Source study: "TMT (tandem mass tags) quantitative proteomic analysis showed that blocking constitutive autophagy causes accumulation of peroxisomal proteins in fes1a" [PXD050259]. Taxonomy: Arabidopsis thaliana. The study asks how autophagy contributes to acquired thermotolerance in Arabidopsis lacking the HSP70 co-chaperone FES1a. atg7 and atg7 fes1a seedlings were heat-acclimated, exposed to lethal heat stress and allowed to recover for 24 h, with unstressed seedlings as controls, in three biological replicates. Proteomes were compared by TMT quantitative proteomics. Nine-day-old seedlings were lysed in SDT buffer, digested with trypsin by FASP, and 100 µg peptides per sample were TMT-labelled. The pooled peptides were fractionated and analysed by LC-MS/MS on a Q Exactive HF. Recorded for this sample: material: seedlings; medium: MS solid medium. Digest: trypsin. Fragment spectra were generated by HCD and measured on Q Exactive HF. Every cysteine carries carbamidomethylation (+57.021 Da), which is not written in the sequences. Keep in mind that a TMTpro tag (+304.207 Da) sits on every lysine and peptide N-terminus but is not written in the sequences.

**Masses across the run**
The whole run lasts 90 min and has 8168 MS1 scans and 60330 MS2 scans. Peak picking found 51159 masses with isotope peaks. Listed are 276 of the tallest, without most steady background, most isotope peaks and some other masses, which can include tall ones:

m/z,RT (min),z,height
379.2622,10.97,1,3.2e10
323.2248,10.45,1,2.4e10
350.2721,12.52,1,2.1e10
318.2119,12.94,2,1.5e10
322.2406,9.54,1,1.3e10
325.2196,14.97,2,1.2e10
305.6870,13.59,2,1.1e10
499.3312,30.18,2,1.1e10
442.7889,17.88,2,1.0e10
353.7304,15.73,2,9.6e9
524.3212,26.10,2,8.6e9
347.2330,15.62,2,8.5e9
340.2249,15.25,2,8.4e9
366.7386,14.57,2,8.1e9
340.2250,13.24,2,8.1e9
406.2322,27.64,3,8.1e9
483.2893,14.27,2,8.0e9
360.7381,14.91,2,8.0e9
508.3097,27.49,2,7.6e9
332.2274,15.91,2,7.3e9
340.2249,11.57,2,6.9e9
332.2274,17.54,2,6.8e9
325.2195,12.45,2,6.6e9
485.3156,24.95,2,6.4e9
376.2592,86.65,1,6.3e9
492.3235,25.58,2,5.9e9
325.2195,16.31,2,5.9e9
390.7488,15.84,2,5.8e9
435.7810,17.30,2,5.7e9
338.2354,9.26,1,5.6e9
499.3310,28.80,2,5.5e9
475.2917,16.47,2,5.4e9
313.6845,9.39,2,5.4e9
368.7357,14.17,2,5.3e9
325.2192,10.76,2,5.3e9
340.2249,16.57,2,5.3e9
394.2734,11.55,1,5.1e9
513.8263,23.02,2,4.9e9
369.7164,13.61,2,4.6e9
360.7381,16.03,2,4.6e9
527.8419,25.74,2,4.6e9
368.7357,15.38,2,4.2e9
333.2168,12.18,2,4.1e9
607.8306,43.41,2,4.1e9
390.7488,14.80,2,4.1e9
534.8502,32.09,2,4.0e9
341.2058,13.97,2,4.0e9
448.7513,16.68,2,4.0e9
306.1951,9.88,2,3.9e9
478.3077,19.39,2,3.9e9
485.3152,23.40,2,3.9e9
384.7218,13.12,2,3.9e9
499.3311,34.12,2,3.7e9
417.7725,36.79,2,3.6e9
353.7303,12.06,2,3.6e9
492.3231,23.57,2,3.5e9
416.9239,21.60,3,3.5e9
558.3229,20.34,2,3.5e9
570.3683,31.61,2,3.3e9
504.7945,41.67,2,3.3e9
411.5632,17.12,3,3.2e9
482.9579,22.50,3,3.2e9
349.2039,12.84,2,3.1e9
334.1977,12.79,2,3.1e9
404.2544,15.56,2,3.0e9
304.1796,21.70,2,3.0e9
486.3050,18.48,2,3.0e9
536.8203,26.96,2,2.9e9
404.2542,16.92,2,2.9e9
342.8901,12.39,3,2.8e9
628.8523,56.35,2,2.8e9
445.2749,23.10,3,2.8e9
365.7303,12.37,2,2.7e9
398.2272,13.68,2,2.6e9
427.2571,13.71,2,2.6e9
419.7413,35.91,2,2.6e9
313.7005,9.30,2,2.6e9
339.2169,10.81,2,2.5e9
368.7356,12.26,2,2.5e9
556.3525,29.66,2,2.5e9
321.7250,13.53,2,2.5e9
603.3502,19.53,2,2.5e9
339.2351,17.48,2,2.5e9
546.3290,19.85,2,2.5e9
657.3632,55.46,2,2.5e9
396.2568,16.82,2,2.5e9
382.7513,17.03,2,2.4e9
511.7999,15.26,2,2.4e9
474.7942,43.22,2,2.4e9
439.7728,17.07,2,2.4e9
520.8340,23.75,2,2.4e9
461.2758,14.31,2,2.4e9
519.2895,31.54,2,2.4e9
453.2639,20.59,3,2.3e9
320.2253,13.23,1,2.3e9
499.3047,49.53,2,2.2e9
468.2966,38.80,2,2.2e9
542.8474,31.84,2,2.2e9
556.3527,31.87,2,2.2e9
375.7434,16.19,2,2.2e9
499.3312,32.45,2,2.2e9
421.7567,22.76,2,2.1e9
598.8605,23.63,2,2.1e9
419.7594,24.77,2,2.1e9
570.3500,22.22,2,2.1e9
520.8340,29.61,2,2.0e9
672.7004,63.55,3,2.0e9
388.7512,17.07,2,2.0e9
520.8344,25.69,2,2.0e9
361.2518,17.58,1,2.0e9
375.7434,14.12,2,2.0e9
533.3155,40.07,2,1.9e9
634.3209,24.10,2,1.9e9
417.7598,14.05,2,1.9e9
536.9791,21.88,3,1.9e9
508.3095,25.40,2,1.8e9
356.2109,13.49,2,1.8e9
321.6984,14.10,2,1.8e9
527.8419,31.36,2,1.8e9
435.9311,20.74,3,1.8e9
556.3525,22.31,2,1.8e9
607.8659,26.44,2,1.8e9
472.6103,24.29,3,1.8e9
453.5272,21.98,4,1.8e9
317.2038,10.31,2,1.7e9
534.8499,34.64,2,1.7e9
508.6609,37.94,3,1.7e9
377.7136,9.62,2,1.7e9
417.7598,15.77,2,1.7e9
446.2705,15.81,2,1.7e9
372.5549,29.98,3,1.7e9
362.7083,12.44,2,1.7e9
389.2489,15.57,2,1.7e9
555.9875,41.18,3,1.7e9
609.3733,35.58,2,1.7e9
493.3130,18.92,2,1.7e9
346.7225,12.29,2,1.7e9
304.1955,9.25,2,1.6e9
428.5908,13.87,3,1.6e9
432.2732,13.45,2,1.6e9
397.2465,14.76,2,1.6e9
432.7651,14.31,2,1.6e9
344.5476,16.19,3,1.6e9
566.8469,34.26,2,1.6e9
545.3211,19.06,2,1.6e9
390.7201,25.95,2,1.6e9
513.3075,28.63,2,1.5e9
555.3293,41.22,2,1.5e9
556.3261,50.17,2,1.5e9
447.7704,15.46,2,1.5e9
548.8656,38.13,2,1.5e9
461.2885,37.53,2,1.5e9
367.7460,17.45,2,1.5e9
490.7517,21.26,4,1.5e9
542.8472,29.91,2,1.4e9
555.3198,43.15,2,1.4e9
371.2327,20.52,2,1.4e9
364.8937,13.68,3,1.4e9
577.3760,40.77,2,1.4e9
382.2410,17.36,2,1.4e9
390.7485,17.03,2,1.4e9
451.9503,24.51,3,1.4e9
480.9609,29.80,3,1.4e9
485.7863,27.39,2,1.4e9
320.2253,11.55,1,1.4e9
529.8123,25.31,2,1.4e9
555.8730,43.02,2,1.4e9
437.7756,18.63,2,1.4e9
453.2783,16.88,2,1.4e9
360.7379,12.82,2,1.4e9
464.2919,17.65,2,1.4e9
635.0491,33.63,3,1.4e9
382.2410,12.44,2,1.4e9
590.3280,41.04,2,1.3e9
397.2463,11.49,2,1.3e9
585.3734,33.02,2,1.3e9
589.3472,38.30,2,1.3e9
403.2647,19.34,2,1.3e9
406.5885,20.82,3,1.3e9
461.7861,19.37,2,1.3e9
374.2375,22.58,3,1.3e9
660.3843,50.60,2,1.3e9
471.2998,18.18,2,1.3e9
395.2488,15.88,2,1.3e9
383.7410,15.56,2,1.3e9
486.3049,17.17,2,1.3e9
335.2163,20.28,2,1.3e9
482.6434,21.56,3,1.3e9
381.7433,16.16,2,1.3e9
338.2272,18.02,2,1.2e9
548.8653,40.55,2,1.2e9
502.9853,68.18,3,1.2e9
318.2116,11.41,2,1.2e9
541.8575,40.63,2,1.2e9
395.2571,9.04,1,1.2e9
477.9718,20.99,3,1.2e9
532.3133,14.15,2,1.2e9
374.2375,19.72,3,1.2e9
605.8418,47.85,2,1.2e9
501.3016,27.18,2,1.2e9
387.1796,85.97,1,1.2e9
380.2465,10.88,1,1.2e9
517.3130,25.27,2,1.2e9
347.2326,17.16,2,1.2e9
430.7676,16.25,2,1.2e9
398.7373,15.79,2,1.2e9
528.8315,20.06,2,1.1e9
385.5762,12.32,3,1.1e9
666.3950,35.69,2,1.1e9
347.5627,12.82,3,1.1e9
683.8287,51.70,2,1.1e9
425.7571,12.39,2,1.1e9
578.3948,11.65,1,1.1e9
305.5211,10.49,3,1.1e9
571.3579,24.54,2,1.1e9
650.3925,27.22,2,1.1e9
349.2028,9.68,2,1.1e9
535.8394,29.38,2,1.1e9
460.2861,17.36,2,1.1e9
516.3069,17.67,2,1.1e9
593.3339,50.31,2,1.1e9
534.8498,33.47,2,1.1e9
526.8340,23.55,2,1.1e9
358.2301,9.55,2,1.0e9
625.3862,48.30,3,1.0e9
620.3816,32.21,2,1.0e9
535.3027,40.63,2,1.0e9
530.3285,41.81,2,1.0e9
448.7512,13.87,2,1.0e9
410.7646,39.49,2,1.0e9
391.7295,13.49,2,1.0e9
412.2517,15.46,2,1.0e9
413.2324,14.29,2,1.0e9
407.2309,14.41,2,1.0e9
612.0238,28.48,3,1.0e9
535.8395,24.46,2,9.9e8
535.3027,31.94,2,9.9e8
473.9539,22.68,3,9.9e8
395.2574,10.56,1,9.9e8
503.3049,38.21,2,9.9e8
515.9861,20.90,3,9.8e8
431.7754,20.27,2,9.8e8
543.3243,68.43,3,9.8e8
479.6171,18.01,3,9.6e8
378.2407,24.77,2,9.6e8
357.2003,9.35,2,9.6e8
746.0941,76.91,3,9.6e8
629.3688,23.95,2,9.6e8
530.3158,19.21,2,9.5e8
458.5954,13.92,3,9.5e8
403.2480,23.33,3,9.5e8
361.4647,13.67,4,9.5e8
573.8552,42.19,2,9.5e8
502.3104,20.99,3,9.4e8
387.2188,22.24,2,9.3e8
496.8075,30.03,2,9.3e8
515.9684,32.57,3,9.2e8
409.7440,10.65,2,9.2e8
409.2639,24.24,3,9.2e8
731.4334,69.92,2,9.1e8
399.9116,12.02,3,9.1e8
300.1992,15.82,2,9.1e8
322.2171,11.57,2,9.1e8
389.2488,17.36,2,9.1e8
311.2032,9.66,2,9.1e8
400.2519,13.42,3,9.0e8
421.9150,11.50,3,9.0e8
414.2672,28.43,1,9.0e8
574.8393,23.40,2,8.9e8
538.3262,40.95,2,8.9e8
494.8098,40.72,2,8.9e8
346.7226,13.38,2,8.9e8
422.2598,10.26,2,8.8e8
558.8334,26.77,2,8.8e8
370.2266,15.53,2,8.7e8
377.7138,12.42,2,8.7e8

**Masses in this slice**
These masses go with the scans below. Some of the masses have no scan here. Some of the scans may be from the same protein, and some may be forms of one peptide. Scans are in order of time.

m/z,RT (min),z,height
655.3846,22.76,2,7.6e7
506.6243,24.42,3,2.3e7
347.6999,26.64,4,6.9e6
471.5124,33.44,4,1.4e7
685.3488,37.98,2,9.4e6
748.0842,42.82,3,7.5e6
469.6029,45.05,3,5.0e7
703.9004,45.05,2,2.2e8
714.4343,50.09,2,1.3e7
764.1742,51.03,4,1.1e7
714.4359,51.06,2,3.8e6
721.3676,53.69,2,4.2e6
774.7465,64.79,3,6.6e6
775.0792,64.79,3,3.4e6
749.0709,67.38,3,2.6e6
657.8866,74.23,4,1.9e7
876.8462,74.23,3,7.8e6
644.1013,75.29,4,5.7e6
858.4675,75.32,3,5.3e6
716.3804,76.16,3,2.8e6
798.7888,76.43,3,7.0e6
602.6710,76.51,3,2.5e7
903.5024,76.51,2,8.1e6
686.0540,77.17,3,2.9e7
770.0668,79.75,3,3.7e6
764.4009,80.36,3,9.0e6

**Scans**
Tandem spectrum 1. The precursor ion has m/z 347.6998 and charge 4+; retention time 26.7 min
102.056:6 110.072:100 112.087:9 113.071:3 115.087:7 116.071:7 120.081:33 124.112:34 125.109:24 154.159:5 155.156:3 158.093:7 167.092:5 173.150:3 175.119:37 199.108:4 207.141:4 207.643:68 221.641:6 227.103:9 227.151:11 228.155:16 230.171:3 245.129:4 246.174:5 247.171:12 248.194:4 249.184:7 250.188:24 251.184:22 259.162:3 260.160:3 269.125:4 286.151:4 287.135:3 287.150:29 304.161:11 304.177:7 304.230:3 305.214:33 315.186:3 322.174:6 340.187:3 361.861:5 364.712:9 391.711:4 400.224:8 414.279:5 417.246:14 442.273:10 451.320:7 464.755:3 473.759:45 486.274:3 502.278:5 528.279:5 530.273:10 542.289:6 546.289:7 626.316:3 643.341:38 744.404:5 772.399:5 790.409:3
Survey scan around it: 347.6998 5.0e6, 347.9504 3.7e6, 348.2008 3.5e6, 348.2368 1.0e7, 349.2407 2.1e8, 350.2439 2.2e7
Assigned peaks:
102.056 E immonium
110.072 H immonium
112.087 R-NH3 immonium
120.081 F immonium
158.093 y1-NH3
175.119 y1
199.108 PE-CO internal
221.641 b1++
227.103 PE internal
286.151 y2-H2O
287.135 y2-NH3
304.161 y2
304.177 FR internal
305.214 tag ion
322.174 y5++
340.187 PEL internal
364.712 b3-NH3++
391.711 y6-NH3++
400.224 y6++
414.279 a1
417.246 y3
442.273 b1
464.755 y7-H2O++
473.759 y7++
486.274 b5++
528.279 y4-H2O
530.273 FRPE internal
546.289 y4
626.316 y5-NH3
643.341 y5
Match: HFRPELER - 99%
Protein: NADH dehydrogenase [ubiquinone] flavoprotein 1, mitochondrial (At5g08530, Q9FNN5)

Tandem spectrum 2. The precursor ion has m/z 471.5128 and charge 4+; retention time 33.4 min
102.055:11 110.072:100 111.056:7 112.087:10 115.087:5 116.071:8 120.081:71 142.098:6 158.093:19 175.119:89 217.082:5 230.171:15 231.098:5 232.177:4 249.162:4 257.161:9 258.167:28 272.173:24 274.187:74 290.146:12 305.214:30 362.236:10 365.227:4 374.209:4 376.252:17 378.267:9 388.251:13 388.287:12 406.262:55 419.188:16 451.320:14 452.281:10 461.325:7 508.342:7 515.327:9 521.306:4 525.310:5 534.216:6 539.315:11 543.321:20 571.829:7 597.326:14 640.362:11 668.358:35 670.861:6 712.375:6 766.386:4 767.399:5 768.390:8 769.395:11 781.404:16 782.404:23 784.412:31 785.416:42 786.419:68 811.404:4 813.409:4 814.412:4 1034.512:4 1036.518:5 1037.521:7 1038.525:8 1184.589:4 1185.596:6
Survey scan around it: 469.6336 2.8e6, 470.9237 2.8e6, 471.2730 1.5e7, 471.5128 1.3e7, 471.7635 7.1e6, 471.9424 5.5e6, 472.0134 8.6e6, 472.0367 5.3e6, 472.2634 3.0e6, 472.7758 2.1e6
Assigned peaks:
102.055 E immonium
110.072 H immonium
112.087 R-NH3 immonium
120.081 F immonium
158.093 y1-NH3
175.119 y1
290.146 y2
305.214 tag ion
374.209 b4++
378.267 a1
406.262 b1
419.188 y3
515.327 a2
525.310 b2-H2O
534.216 y4
543.321 b2
597.326 y8++
670.861 y9++
786.419 b5-H2O
Match: THFGGLKDEDR - 99%
Protein: NADH dehydrogenase [ubiquinone] flavoprotein 1, mitochondrial (At5g08530, Q9FNN5)

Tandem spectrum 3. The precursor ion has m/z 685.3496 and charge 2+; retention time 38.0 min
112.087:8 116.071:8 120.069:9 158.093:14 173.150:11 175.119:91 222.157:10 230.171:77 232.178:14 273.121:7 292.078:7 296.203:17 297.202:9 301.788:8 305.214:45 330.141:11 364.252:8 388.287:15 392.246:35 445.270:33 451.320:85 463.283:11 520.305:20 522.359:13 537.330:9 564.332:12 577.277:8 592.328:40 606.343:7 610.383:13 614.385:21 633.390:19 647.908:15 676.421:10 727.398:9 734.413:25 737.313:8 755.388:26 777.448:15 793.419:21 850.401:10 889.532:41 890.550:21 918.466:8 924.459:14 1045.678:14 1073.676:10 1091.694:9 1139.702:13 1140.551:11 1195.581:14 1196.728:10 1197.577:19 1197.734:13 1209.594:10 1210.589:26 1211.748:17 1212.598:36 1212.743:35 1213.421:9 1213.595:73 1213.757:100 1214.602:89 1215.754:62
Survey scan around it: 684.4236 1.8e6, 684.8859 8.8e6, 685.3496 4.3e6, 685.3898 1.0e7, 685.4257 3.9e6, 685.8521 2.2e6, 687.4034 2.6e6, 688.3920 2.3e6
Assigned peaks:
112.087 R-NH3 immonium
158.093 y1-NH3
175.119 y1
273.121 y2-NH3
305.214 tag ion
330.141 y3-NH3
364.252 a1
392.246 b1
520.305 b2
577.277 y5
633.390 b3
737.313 y6
793.419 b4
850.401 y7
924.459 b5
1195.581 b8
Match: SQICMVGDR - 99%
Protein: Phosphoglycolate phosphatase 1B, chloroplastic (PGLP1B, P0DKC4) (or a close relative)

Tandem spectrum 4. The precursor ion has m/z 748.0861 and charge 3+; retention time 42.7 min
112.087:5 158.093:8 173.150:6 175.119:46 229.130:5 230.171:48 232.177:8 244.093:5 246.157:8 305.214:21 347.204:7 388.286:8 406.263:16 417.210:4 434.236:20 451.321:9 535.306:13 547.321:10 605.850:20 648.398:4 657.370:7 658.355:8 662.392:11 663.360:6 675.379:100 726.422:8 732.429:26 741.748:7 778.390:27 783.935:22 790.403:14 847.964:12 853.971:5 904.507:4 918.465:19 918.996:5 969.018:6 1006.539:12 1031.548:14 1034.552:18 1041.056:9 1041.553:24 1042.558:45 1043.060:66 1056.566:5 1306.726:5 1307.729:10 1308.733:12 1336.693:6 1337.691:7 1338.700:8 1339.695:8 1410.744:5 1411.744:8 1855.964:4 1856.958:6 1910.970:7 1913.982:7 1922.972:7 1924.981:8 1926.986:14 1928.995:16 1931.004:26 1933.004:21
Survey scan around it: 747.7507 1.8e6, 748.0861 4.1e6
Assigned peaks:
112.087 R-NH3 immonium
158.093 y1-NH3
175.119 y1
229.130 y2-NH3
244.093 QD internal
246.157 y2
305.214 tag ion
347.204 y3
406.263 b1
417.210 y4-NH3
434.236 y4
535.306 b2
547.321 y5
605.850 b5++
657.370 y6-H2O
658.355 y6-NH3
662.392 b6++
663.360 b3
675.379 y6
726.422 b7++
732.429 y10++
741.748 parent-H2O+++
778.390 b4
783.935 b8++
790.403 y7
847.964 b9++
853.971 y12++
904.507 b10++
918.465 y8
1031.548 y9
Match: TEQDKLQDQISTAR via the M+1 peak - 99%
Protein: Magnesium-chelatase subunit ChlI-1, chloroplastic (CHLI1, P16127)

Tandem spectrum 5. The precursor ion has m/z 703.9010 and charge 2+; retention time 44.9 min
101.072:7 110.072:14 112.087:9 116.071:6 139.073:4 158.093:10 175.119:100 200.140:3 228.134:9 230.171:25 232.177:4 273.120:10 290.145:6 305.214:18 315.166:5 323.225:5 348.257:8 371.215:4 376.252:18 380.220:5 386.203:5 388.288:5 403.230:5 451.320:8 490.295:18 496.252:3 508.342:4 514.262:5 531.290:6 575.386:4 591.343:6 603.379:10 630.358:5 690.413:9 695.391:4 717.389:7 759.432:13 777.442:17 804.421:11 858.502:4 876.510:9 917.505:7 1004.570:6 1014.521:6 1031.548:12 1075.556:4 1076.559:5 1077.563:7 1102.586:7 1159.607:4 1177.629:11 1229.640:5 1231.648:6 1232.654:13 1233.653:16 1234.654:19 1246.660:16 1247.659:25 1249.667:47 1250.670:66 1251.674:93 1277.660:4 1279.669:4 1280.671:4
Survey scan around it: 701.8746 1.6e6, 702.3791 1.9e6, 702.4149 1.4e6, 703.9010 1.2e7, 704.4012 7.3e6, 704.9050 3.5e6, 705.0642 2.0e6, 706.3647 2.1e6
Assigned peaks:
101.072 Q immonium
112.087 R-NH3 immonium
158.093 y1-NH3
175.119 y1
273.120 y2-NH3
290.145 y2
305.214 tag ion
315.166 NLS internal
348.257 a1
376.252 b1
386.203 y3-NH3
403.230 y3
490.295 b2
514.262 y4-NH3
531.290 y4
575.386 a3
603.379 b3
630.358 y5
690.413 b4
695.391 parent-NH3++
717.389 y6
759.432 b5-H2O
777.442 b5
804.421 y7
858.502 b6-H2O
876.510 b6
917.505 y8
1004.570 b7
1014.521 y9-NH3
1031.548 y9
Match: ANLSSVQIDR - 99%
Protein: Magnesium-chelatase subunit ChlI-1, chloroplastic (CHLI1, P16127)

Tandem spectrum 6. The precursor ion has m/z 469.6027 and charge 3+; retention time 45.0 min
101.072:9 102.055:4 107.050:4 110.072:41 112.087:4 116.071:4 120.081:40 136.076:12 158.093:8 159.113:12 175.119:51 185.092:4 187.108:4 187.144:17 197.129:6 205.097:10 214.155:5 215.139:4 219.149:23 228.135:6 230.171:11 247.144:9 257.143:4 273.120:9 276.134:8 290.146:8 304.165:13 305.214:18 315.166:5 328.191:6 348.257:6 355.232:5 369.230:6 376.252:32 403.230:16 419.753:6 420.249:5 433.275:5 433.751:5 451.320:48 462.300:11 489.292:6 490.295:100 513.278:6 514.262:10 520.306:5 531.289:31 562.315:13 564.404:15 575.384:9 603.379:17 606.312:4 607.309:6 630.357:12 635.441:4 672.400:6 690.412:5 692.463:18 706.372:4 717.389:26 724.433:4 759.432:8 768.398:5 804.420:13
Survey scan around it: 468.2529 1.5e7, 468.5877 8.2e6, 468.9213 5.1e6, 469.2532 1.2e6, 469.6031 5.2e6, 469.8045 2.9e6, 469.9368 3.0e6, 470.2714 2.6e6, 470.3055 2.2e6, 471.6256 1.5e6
The same neutral mass as scan 5, in a different charge state and at about the same time. Recurring here: that scan's b4, y1, y2, y3, y4, y5, y6 and y7.
Assigned peaks:
101.072 Q immonium
112.087 R-NH3 immonium
158.093 y1-NH3
159.113 SV-CO internal
175.119 y1
187.108 SV internal
228.135 NL internal
257.143 y4-H2O++
273.120 y2-NH3
290.146 y2
305.214 tag ion
315.166 NLS internal
348.257 a1
376.252 b1
403.230 y3
462.300 a2
490.295 b2
513.278 y4-H2O
514.262 y4-NH3
531.289 y4
575.384 a3
603.379 b3
630.357 y5
672.400 b4-H2O
690.412 b4
717.389 y6
759.432 b5-H2O
804.420 y7
Match: ANLSSVQIDR - 99%
Protein: Magnesium-chelatase subunit ChlI-1, chloroplastic (CHLI1, P16127)

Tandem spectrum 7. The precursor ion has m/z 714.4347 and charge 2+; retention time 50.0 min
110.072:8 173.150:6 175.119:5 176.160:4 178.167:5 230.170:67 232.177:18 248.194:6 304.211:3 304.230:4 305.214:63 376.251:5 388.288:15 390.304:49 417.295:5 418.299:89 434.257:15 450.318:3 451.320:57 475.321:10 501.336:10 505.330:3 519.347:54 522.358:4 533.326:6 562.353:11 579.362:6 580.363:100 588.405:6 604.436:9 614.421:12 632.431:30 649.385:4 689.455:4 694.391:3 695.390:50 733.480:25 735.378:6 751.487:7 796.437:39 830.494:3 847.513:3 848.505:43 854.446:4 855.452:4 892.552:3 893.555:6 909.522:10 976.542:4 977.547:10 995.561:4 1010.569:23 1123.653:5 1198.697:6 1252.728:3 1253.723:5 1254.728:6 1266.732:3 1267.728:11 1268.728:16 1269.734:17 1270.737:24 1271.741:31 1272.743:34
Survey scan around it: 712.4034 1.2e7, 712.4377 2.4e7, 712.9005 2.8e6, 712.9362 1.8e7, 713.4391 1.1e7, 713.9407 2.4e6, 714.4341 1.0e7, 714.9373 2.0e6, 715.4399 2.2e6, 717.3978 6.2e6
Assigned peaks:
305.214 tag ion
390.304 a1
418.299 b1
451.320 y1
501.336 b2-H2O
519.347 b2
562.353 y2-H2O
580.363 y2
604.436 a3
614.421 b3-H2O
632.431 b3
695.390 y3
733.480 b4
796.437 y4
830.494 b5-H2O
848.505 b5
909.522 y5
977.547 b6
1010.569 y6
Match: LTITDEK - 60%

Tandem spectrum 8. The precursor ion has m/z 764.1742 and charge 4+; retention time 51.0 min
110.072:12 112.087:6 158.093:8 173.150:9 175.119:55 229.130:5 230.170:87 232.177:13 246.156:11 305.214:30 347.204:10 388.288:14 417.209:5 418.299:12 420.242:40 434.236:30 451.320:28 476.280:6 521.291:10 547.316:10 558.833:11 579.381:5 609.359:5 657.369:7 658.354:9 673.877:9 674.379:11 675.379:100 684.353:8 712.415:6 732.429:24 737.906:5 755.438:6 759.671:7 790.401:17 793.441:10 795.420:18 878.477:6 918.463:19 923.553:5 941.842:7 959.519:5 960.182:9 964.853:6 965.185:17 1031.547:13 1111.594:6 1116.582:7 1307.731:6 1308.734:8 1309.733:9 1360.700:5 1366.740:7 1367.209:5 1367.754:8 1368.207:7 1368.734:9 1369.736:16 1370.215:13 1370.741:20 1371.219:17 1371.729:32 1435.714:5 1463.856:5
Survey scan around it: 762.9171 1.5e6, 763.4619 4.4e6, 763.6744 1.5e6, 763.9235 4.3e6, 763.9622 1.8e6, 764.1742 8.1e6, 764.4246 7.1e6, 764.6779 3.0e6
Assigned peaks:
112.087 R-NH3 immonium
158.093 y1-NH3
175.119 y1
229.130 y2-NH3
246.156 y2
305.214 tag ion
347.204 y3
417.209 y4-NH3
420.242 b1
434.236 y4
521.291 b2
547.316 y5
558.833 b4++
609.359 b5++
657.369 y6-H2O
658.354 y6-NH3
673.877 b6++
674.379 b6++ isotope
675.379 y6
684.353 b3
712.415 b10+++
732.429 y10++
737.906 b7++
759.671 parent-NH3++++
790.401 y7
793.441 b12+++
795.420 b8++
878.477 y17+++
918.463 y8
1031.547 y9
1463.856 y10
Match: DTYKTEQDKLQDQISTAR via the M+1 peak - 99%
Protein: Magnesium-chelatase subunit ChlI-1, chloroplastic (CHLI1, P16127)

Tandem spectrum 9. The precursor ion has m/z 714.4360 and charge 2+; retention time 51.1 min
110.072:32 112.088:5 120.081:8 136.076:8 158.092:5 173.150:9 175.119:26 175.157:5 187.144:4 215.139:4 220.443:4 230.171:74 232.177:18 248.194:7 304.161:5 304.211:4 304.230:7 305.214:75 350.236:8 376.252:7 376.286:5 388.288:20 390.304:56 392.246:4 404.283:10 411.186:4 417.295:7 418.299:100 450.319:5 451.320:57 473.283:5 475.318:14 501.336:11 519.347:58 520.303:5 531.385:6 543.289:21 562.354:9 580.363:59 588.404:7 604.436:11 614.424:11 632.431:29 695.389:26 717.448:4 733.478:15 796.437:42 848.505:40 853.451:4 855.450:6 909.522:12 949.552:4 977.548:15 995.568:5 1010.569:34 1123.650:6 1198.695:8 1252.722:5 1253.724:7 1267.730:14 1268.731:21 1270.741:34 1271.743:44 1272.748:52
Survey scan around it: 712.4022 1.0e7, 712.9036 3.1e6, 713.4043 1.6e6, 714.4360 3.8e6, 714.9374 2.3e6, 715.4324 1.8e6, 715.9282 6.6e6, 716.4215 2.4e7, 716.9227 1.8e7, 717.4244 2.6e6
Assigned peaks:
187.144 IT-CO internal
215.139 IT internal
305.214 tag ion
390.304 a1
418.299 b1
451.320 y1
531.385 b2
562.354 y2-H2O
580.363 y2
604.436 a3
614.424 b3-H2O
632.431 b3
695.389 y3
733.478 b4
796.437 y4
848.505 b5
949.552 a6
977.548 b6
1010.569 y6
Match: LITTDEK - 45% or LLTTDEK - 45%
Leucine and isoleucine cannot be told apart here.
Protein: Cation/H(+) antiporter 3 (CHX3, Q9FFB8)

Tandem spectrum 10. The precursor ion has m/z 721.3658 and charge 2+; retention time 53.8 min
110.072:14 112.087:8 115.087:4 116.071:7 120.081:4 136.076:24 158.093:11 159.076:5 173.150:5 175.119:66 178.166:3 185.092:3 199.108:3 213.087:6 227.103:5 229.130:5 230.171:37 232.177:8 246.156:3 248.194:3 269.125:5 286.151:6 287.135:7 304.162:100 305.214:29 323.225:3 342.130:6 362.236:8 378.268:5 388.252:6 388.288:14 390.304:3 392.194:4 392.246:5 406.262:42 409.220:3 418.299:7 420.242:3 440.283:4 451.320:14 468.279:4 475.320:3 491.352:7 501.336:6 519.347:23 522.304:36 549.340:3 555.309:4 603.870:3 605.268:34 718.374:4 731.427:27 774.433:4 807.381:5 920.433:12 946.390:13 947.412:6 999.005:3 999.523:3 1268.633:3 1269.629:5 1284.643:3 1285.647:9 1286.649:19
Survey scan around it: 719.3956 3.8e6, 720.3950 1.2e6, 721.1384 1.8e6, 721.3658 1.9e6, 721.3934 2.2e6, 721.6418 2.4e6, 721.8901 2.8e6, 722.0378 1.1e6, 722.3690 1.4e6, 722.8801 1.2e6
Assigned peaks:
112.087 R-NH3 immonium
136.076 Y immonium
158.093 y1-NH3
175.119 y1
229.130 y2-NH3
246.156 y2
305.214 tag ion
392.194 y3-NH3
409.220 y3
440.283 a1
468.279 b1
522.304 y4
555.309 b2
718.374 b3
920.433 b5
Match: YSYSDLYAR - 99%
Protein: Alpha-L-fucosidase 2 (FUC95A, Q8L7W8)

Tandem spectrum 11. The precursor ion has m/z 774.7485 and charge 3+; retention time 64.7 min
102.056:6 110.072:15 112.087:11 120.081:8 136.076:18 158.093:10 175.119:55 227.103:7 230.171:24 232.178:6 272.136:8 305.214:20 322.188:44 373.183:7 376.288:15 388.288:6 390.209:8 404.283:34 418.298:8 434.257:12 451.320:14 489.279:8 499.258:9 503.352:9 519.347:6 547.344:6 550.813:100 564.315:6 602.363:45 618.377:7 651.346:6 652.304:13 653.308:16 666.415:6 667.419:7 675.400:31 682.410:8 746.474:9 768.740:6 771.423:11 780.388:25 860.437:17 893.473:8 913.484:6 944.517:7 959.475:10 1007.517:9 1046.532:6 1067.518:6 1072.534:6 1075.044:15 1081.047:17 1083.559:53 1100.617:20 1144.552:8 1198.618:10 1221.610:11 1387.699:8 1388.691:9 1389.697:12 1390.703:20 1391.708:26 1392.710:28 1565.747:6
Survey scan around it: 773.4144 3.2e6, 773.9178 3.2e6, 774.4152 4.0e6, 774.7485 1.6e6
Assigned peaks:
102.056 E immonium
112.087 R-NH3 immonium
158.093 y1-NH3
175.119 y1
272.136 y2-NH3
305.214 tag ion
373.183 y3-NH3
376.288 a1
390.209 y3
404.283 b1
489.279 y4
550.813 y10++
564.315 b2
602.363 y5
651.346 b3
768.740 parent-NH3+++
771.423 y14++
780.388 b4
860.437 b13++
893.473 b5
913.484 y8-NH3
959.475 y17++
1007.517 b6
1100.617 y10
1198.618 y11-NH3
1221.610 b8
1391.708 b10
1392.710 b10 isotope
Match: VCSELNVDGLRGDIVTNR via the M+1 peak - 99%
Protein: Magnesium-chelatase subunit ChlI-1, chloroplastic (CHLI1, P16127)

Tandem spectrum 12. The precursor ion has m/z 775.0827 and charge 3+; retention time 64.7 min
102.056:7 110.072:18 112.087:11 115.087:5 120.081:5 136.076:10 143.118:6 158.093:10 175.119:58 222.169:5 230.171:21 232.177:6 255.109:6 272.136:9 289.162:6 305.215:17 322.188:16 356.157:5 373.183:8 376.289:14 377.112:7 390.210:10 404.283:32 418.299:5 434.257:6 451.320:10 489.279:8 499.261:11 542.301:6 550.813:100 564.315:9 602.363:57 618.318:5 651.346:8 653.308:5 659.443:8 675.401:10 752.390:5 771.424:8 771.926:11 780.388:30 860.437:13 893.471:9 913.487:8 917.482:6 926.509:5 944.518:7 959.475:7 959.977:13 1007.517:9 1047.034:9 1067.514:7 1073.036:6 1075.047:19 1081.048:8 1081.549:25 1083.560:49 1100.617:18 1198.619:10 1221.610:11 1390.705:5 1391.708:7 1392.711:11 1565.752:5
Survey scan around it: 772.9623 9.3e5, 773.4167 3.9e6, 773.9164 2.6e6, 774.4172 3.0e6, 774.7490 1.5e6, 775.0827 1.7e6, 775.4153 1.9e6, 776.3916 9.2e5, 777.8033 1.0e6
Assigned peaks:
102.056 E immonium
112.087 R-NH3 immonium
158.093 y1-NH3
175.119 y1
272.136 y2-NH3
289.162 y2
305.215 tag ion
373.183 y3-NH3
376.289 a1
377.112 CSE internal
390.210 y3
404.283 b1
489.279 y4
542.301 y10-NH3++
550.813 y10++
564.315 b2
602.363 y5
651.346 b3
752.390 a4
771.424 y14++
771.926 y14++ isotope
780.388 b4
860.437 b13++
893.471 b5
913.487 y8-NH3
959.475 y17++
959.977 y17++ isotope
1007.517 b6
1100.617 y10
1198.619 y11-NH3
1221.610 b8
1391.708 b10
1392.711 b10 isotope
Match: VCSELNVDGLRGDIVTNR via the M+2 peak - 99%
Protein: Magnesium-chelatase subunit ChlI-1, chloroplastic (CHLI1, P16127)

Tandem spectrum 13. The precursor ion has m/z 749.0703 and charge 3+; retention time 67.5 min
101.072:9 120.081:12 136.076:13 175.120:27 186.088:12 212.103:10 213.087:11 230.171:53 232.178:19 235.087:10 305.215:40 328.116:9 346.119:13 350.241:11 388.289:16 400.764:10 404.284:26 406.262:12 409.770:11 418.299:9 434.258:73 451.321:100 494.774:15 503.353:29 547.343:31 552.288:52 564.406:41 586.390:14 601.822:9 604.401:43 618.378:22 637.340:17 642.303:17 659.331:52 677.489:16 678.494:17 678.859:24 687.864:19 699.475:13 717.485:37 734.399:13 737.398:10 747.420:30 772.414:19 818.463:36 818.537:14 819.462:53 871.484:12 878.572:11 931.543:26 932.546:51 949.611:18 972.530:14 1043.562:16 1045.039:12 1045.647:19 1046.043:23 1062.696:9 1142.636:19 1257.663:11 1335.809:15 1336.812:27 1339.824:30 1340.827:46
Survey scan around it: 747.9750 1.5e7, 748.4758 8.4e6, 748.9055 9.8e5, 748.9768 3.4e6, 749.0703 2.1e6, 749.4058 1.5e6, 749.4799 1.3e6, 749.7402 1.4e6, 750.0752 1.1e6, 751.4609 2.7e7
Assigned peaks:
175.120 y1
305.215 tag ion
328.116 PDD internal
494.774 b6++
552.288 b7++
601.822 b8++
637.340 b9++
642.303 y5-NH3
659.331 y5
678.859 b10-H2O++
687.864 b10++
737.398 b11++
772.414 y6
871.484 y7
972.530 y8
1043.562 y9
1142.636 y10
1257.663 y11
Match: DRVTPDDVATVIPNCLR - 99%
Protein: Magnesium-chelatase subunit ChlI-1, chloroplastic (CHLI1, P16127)

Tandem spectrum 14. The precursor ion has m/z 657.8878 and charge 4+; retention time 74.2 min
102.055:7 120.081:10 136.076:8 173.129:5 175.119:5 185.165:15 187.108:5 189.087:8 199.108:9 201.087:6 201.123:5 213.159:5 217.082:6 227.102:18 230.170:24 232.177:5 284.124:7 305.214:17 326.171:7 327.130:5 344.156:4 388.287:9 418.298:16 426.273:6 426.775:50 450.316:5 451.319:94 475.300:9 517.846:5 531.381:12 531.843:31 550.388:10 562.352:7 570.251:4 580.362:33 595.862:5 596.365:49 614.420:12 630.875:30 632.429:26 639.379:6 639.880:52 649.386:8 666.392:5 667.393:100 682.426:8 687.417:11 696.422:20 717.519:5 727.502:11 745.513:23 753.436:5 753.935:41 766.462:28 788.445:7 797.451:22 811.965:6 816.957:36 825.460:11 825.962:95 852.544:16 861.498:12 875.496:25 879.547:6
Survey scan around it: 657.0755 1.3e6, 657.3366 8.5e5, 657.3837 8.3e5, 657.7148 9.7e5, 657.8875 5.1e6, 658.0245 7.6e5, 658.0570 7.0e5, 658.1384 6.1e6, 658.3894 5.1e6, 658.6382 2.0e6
Assigned peaks:
102.055 E immonium
173.129 SI-CO internal
185.165 VL-CO internal
187.108 VS internal
189.087 ES-CO internal
201.123 SI internal
213.159 VL internal
217.082 ES internal
305.214 tag ion
326.171 DPL internal
426.775 b2++
451.319 y1
475.300 b3++
531.843 b4++
562.352 y2-H2O
580.362 y2
596.365 b5++
630.875 b6-H2O++
639.880 b6++
649.386 y3-H2O
667.393 y3
687.417 b7-H2O++
696.422 b7++
753.935 b8++
766.462 y4
788.445 b9-H2O++
797.451 b9++
816.957 b10-H2O++
825.962 b10++
852.544 b2
875.496 b11++
879.547 y5
Match: KDPLESIDSGVLVSEK - 99%
Protein: Magnesium-chelatase subunit ChlI-1, chloroplastic (CHLI1, P16127)

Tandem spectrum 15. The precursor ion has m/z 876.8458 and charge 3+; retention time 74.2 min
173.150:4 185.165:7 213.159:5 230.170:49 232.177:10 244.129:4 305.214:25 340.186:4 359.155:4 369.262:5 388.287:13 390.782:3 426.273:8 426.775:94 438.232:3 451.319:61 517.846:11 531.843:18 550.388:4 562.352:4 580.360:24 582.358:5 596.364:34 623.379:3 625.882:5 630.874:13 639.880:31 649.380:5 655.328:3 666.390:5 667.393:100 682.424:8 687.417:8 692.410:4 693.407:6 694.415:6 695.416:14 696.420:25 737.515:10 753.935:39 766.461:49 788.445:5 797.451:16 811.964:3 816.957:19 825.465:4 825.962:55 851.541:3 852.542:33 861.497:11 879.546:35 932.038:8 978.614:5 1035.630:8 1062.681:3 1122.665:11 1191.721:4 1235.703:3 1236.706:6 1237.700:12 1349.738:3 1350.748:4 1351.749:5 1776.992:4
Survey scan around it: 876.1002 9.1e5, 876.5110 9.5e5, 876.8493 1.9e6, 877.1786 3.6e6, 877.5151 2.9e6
The same neutral mass as scan 14, in a different charge state and at about the same time. Shared peaks include that scan's b8++, b9++, b10++, y1, y2, y3, y4 and y5.
Assigned peaks:
185.165 VL-CO internal
213.159 VL internal
244.129 SGV internal
305.214 tag ion
340.186 PLE internal
359.155 DSGV internal
369.262 b1++
426.775 b2++
451.319 y1
531.843 b4++
562.352 y2-H2O
580.360 y2
596.364 b5++
630.874 b6-H2O++
639.880 b6++
649.380 y3-H2O
655.328 PLESID internal
667.393 y3
687.417 b7-H2O++
696.420 b7++
737.515 b1
753.935 b8++
766.461 y4
788.445 b9-H2O++
797.451 b9++
816.957 b10-H2O++
825.962 b10++
852.542 b2
879.546 y5
932.038 b12++
978.614 y6
1035.630 y7
1062.681 b4
1122.665 y8
1191.721 b5
1237.700 y9
1776.992 y14
Match: KDPLESIDSGVLVSEK - 99%
Protein: Magnesium-chelatase subunit ChlI-1, chloroplastic (CHLI1, P16127)

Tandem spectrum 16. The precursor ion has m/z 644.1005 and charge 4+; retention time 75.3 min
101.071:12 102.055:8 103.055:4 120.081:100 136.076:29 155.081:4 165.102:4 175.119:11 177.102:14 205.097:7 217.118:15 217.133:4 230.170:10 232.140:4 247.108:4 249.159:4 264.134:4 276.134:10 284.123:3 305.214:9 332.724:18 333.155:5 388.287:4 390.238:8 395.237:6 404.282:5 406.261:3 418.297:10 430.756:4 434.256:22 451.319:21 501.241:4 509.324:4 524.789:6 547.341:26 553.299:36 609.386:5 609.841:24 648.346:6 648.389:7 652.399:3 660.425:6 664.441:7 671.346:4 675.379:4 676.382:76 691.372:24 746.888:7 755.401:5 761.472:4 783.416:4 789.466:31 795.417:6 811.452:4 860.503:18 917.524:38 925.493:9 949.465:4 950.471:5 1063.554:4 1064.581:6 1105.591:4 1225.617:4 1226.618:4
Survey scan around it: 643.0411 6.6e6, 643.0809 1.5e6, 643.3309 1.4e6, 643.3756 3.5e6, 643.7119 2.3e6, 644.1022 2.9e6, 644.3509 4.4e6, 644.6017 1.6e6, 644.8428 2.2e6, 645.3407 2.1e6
Assigned peaks:
101.071 Q immonium
102.055 E immonium
120.081 F immonium
136.076 Y immonium
155.081 GP internal
175.119 y1
177.102 GF-CO internal
205.097 GF internal
276.134 FQ internal
305.214 tag ion
332.724 y3++
333.155 GFQ internal
390.238 y4++
406.261 a1
434.256 b1
524.789 y7++
547.341 b2
553.299 y8++
609.841 y9++
648.389 a3
664.441 y3
676.382 b3
691.372 y10++
746.888 y11-NH3++
755.401 y11++
761.472 a4
789.466 b4
860.503 b5
917.524 b6
1105.591 y8
Match: ELELAGFQYLGGPDDGKR - 99%
Protein: Phosphoglycolate phosphatase 1B, chloroplastic (PGLP1B, P0DKC4) (or a close relative)

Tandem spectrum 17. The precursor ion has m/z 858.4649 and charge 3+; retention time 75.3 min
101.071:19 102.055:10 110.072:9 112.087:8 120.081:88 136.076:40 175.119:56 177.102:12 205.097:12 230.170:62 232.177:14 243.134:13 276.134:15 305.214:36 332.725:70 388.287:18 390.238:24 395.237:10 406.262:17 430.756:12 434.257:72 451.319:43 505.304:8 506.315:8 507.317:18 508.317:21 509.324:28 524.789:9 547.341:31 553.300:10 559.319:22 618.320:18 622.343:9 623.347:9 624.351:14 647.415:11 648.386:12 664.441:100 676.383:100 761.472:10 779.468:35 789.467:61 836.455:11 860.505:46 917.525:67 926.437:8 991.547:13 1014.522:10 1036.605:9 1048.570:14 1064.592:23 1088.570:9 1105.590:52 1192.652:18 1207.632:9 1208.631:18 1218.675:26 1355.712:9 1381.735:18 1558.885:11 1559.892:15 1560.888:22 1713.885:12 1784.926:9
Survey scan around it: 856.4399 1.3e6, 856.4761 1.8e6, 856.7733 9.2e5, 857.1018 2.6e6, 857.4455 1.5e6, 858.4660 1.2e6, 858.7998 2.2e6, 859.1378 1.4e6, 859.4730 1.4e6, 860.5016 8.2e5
Same neutral mass as scan 16, in a different charge state and at about the same time. Shared peaks include scan 16's b6, y1, y3, y3++, y4++, y7++, y8 and y8++.
Assigned peaks:
101.071 Q immonium
102.055 E immonium
112.087 R-NH3 immonium
120.081 F immonium
136.076 Y immonium
175.119 y1
177.102 GF-CO internal
205.097 GF internal
243.134 LE internal
276.134 FQ internal
305.214 tag ion
332.725 y3++
390.238 y4++
406.262 a1
434.257 b1
524.789 y7++
547.341 b2
553.300 y8++
647.415 y3-NH3
648.386 a3
664.441 y3
676.383 b3
761.472 a4
779.468 y4
789.467 b4
860.505 b5
917.525 b6
991.547 y6
1036.605 a7
1048.570 y7
1064.592 b7
1088.570 y8-NH3
1105.590 y8
1192.652 b8
1218.675 y9
1355.712 b9
1381.735 y10
1713.885 y13
1784.926 y14
Match: ELELAGFQYLGGPDDGKR - 99%
Protein: Phosphoglycolate phosphatase 1B, chloroplastic (PGLP1B, P0DKC4) (or a close relative)

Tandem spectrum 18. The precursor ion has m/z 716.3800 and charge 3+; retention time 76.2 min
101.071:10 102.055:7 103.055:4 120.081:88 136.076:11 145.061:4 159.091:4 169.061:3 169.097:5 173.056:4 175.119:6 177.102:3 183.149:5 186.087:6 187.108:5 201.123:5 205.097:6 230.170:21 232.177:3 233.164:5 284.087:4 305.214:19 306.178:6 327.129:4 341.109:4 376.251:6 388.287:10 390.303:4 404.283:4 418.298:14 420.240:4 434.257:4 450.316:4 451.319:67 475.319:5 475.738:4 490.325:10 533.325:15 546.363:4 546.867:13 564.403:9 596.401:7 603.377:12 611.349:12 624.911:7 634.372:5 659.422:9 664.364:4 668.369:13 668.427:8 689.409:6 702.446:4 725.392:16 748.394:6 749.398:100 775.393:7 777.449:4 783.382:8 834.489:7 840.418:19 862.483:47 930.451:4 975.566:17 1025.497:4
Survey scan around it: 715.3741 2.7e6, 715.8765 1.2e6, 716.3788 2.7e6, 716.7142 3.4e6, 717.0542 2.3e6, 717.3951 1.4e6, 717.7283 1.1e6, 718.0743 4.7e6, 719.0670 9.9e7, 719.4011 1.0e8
Assigned peaks:
101.071 Q immonium
120.081 F immonium
145.061 N(deam)G-CO internal
173.056 N(deam)G internal
177.102 FG-CO internal
186.087 GQ internal
205.097 FG internal
305.214 tag ion
306.178 y2++
390.303 a1
418.298 b1
451.319 y1
533.325 b2
611.349 y2
634.372 b3
668.369 y3
725.392 y4
749.398 b4
834.489 a5
840.418 y5
862.483 b5
975.566 b6
1025.497 y7
Match: LDTDILFGQN(deam)GGCK - 90%
Protein: Phosphoglycolate phosphatase 1B, chloroplastic (PGLP1B, P0DKC4) (or a close relative)

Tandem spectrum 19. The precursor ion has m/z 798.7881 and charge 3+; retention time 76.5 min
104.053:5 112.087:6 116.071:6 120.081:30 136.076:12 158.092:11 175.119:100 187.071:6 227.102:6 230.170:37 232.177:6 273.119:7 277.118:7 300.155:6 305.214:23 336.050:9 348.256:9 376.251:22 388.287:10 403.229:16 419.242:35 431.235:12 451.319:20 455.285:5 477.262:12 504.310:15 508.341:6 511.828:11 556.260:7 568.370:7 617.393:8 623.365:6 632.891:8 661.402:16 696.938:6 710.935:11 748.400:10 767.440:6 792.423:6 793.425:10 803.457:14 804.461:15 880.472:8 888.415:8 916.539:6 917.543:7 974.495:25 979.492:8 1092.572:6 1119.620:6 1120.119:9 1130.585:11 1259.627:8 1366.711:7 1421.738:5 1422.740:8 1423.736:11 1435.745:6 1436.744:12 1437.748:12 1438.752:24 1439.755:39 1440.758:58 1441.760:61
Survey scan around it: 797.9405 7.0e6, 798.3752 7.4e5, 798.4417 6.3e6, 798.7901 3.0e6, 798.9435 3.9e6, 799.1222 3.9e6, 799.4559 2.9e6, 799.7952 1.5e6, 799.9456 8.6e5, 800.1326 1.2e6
Assigned peaks:
104.053 M immonium
112.087 R-NH3 immonium
158.092 y1-NH3
175.119 y1
300.155 IEG internal
305.214 tag ion
419.242 y3
455.285 b3++
477.262 b2
511.828 b4++
556.260 PETLD internal
568.370 b5++
632.891 b6++
661.402 b7++
710.935 b8++
748.400 y6
974.495 y8
1130.585 y10
1259.627 y11
Match: GDKLIEGVPETLDMLR - 99%
Protein: Phosphoglycolate phosphatase 1B, chloroplastic (PGLP1B, P0DKC4) (or a close relative)
Probable second peptide in the scan: AQLGEIFELDR (2+), giving y3 403.229, b2 504.310, b3 617.393, y6 792.423, b5 803.457, b6 916.539

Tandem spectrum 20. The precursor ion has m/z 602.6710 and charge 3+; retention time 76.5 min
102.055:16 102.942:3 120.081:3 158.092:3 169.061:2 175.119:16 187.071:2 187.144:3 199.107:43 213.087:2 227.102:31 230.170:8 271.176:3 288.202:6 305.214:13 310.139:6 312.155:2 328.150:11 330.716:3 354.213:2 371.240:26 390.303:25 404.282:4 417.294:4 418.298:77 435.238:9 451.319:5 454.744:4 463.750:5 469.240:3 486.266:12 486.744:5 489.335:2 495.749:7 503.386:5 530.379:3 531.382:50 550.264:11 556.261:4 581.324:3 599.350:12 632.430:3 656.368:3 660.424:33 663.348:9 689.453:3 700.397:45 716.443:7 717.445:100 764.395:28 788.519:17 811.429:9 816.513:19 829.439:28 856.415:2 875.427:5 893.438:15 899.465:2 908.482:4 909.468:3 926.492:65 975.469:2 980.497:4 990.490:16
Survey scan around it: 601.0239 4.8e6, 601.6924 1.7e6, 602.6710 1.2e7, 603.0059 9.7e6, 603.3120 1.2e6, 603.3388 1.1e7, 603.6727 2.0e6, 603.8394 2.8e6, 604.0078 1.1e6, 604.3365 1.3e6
Assigned peaks:
102.055 E immonium
158.092 y1-NH3
169.061 EG-H2O internal
175.119 y1
187.071 EG internal
199.107 PE-CO internal
227.102 PE internal
271.176 y2-NH3
288.202 y2
305.214 tag ion
310.139 PET-H2O internal
328.150 PET internal
371.240 y3-CH4SO
390.303 a1
418.298 b1
435.238 y3
463.750 y8-CH4SO++
486.266 y4-CH4SO
486.744 y8-H2O++
495.749 y8++
503.386 a2
531.382 b2
550.264 y4
556.261 PETLD internal
599.350 y5-CH4SO
632.430 a3
660.424 b3
663.348 y5
689.453 a4
700.397 y6-CH4SO
717.445 b4
764.395 y6
788.519 a5
816.513 b5
829.439 y7-CH4SO
875.427 y7-H2O
893.438 y7
926.492 y8-CH4SO
990.490 y8
Match: LIEGVPETLDM(ox)LR - 99%
Protein: Phosphoglycolate phosphatase 1B, chloroplastic (PGLP1B, P0DKC4) (or a close relative)

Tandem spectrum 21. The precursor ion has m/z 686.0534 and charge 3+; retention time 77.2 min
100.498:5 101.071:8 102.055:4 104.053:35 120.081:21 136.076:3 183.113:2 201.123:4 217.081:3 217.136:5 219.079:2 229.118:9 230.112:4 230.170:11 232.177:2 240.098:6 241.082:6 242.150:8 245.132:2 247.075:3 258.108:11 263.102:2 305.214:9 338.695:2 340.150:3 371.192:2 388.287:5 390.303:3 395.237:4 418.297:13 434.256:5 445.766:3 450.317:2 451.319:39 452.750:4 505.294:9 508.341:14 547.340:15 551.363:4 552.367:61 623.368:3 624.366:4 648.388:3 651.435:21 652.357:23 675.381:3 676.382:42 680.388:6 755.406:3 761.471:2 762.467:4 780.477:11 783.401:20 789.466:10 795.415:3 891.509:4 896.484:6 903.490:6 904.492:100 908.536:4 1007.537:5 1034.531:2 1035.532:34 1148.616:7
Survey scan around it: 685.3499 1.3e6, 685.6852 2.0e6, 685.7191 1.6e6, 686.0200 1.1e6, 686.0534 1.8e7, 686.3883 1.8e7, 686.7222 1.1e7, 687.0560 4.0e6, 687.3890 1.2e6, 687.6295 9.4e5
Assigned peaks:
101.071 Q immonium
102.055 E immonium
104.053 M immonium
183.113 VT-H2O internal
201.123 VT internal
217.136 ML-CO internal
219.079 DM-CO internal
229.118 ID internal
230.112 QE-CO internal
240.098 QE-H2O internal
242.150 LQ internal
245.132 ML internal
247.075 DM internal
258.108 QE internal
305.214 tag ion
371.192 LQE internal
390.303 a1
418.297 b1
445.766 y5-H2O++
451.319 y1
547.340 b2
552.367 y2
648.388 a3
651.435 y3
676.382 b3
755.406 y10++
761.471 a4
762.467 y4-H2O
780.477 y4
789.466 b4
891.509 y5-NH3
904.492 b5
908.536 y5
1007.537 a6
1035.532 b6
1148.616 b7
Match: LEEIDMLQEVTK - 99%
Protein: NADH dehydrogenase [ubiquinone] flavoprotein 1, mitochondrial (At5g08530, Q9FNN5)
Probable second peptide in the scan: EAFMLFDTDGDGK (3+), giving b2 505.294, y2 508.341, y3 623.368, b3 652.357, y4 680.388, b4 783.401, y5 795.415, b5 896.484

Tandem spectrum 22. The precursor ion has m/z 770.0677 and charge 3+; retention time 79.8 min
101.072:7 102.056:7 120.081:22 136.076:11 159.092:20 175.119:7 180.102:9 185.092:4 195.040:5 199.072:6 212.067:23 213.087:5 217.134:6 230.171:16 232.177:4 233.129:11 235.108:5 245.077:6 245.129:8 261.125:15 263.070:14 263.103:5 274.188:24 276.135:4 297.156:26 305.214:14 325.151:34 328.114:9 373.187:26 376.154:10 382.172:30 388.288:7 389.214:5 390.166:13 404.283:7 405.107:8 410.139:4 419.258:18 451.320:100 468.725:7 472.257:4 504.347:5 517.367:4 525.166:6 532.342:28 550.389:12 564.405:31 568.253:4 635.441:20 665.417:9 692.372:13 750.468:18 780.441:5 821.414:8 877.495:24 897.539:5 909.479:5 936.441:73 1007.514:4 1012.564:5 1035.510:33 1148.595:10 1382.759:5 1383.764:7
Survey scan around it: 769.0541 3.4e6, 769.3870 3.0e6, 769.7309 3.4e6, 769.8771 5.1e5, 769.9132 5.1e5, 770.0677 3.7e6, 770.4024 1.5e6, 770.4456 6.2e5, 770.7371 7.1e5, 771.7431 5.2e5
Assigned peaks:
102.056 E immonium
120.081 F immonium
235.108 DF-CO internal
245.077 ED internal
261.125 LM(ox) internal
263.070 M(ox)D internal
263.103 DF internal
305.214 tag ion
376.154 LM(ox)D internal
405.107 CED internal
410.139 M(ox)DF internal
419.258 b1
451.320 y1
504.347 a2
525.166 M(ox)DFD internal
532.342 b2
564.405 y2
635.441 y3
692.372 b3
750.468 y4
821.414 b4
897.539 y5
936.441 b5
1007.514 a6
1012.564 y6
1035.510 b6
1148.595 b7
Match: NICEDVLM(ox)DFDALK via the M+1 peak - 99%
Protein: NADH dehydrogenase [ubiquinone] flavoprotein 1, mitochondrial (At5g08530, Q9FNN5)

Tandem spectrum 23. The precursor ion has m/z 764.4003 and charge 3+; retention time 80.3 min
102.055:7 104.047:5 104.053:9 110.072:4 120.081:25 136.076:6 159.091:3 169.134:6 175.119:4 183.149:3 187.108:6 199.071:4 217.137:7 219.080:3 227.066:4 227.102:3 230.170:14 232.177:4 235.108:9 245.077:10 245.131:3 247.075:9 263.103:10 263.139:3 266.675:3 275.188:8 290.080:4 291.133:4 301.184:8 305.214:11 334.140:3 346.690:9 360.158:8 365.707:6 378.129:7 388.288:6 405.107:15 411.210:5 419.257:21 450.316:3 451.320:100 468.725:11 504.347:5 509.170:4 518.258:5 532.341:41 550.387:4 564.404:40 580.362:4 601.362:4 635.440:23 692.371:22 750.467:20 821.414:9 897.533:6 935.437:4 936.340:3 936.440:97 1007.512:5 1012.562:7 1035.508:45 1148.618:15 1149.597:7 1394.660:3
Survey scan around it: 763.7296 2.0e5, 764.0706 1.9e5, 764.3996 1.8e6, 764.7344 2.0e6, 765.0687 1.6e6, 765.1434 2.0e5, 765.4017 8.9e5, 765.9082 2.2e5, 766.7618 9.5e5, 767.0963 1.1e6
Assigned peaks:
102.055 E immonium
104.053 M immonium
120.081 F immonium
217.137 LM-CO internal
219.080 MD-CO internal
227.066 ED-H2O internal
235.108 DF-CO internal
245.077 ED internal
245.131 LM internal
247.075 MD internal
263.103 DF internal
290.080 CE internal
305.214 tag ion
334.140 FDA internal
360.158 LMD internal
378.129 DFD internal
405.107 CED internal
419.257 b1
451.320 y1
504.347 a2
509.170 MDFD internal
532.341 b2
564.404 y2
635.440 y3
692.371 b3
750.467 y4
821.414 b4
897.533 y5
936.440 b5
1007.512 a6
1012.562 y6
1035.508 b6
1394.660 b9
Match: NICEDVLMDFDALK - 99%
Protein: NADH dehydrogenase [ubiquinone] flavoprotein 1, mitochondrial (At5g08530, Q9FNN5)

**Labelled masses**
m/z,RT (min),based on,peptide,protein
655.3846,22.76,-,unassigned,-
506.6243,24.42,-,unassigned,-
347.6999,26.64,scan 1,HFRPELER,At5g08530
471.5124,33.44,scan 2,THFGGLKDEDR,At5g08530
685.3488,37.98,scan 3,SQICMVGDR,PGLP1B (or a close relative)
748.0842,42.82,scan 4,TEQDKLQDQISTAR via the M+1 peak,CHLI1
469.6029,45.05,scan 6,ANLSSVQIDR,CHLI1
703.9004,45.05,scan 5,ANLSSVQIDR,CHLI1
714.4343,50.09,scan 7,LTITDEK (uncertain),-
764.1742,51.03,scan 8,DTYKTEQDKLQDQISTAR via the M+1 peak,CHLI1
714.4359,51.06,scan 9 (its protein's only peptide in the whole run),LITTDEK (I or L uncertain),CHX3 (rests on one peptide)
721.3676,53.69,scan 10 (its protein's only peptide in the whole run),YSYSDLYAR,FUC95A (rests on one peptide)
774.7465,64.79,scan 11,VCSELNVDGLRGDIVTNR via the M+1 peak,CHLI1
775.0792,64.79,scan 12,VCSELNVDGLRGDIVTNR via the M+2 peak,CHLI1
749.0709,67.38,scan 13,DRVTPDDVATVIPNCLR,CHLI1
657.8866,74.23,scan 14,KDPLESIDSGVLVSEK,CHLI1
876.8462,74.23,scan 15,KDPLESIDSGVLVSEK,CHLI1
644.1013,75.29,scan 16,ELELAGFQYLGGPDDGKR,PGLP1B (or a close relative)
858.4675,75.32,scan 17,ELELAGFQYLGGPDDGKR,PGLP1B (or a close relative)
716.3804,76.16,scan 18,LDTDILFGQN(deam)GGCK,PGLP1B (or a close relative)
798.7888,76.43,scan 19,GDKLIEGVPETLDMLR,PGLP1B (or a close relative)
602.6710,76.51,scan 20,LIEGVPETLDM(ox)LR,PGLP1B (or a close relative)
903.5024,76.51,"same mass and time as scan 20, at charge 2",LIEGVPETLDM(ox)LR,PGLP1B (or a close relative)
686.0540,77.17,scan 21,LEEIDMLQEVTK,At5g08530
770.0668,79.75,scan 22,NICEDVLM(ox)DFDALK via the M+1 peak,At5g08530
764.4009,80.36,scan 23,NICEDVLMDFDALK,At5g08530

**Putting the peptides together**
- Scans 1, 2, 21, 22 and 23: 4 peptides of NADH dehydrogenase [ubiquinone] flavoprotein 1, mitochondrial (At5g08530, Q9FNN5). These scans cover residues 53-63, 353-366, 429-440 and 464-471 of its 486 residues.
- Scans 3, 16, 17, 18, 19 and 20: 5 peptides of Phosphoglycolate phosphatase 1B, chloroplastic (PGLP1B, P0DKC4). These scans cover residues 93-108, 177-194 and 299-321 of its 362 residues. Each could also come from a close relative.
- Scans 4, 5, 6, 8, 11, 12, 13, 14 and 15: 6 peptides of Magnesium-chelatase subunit ChlI-1, chloroplastic (CHLI1, P16127). These scans cover residues 317-344, 353-370, 382-398 and 403-418 of its 424 residues.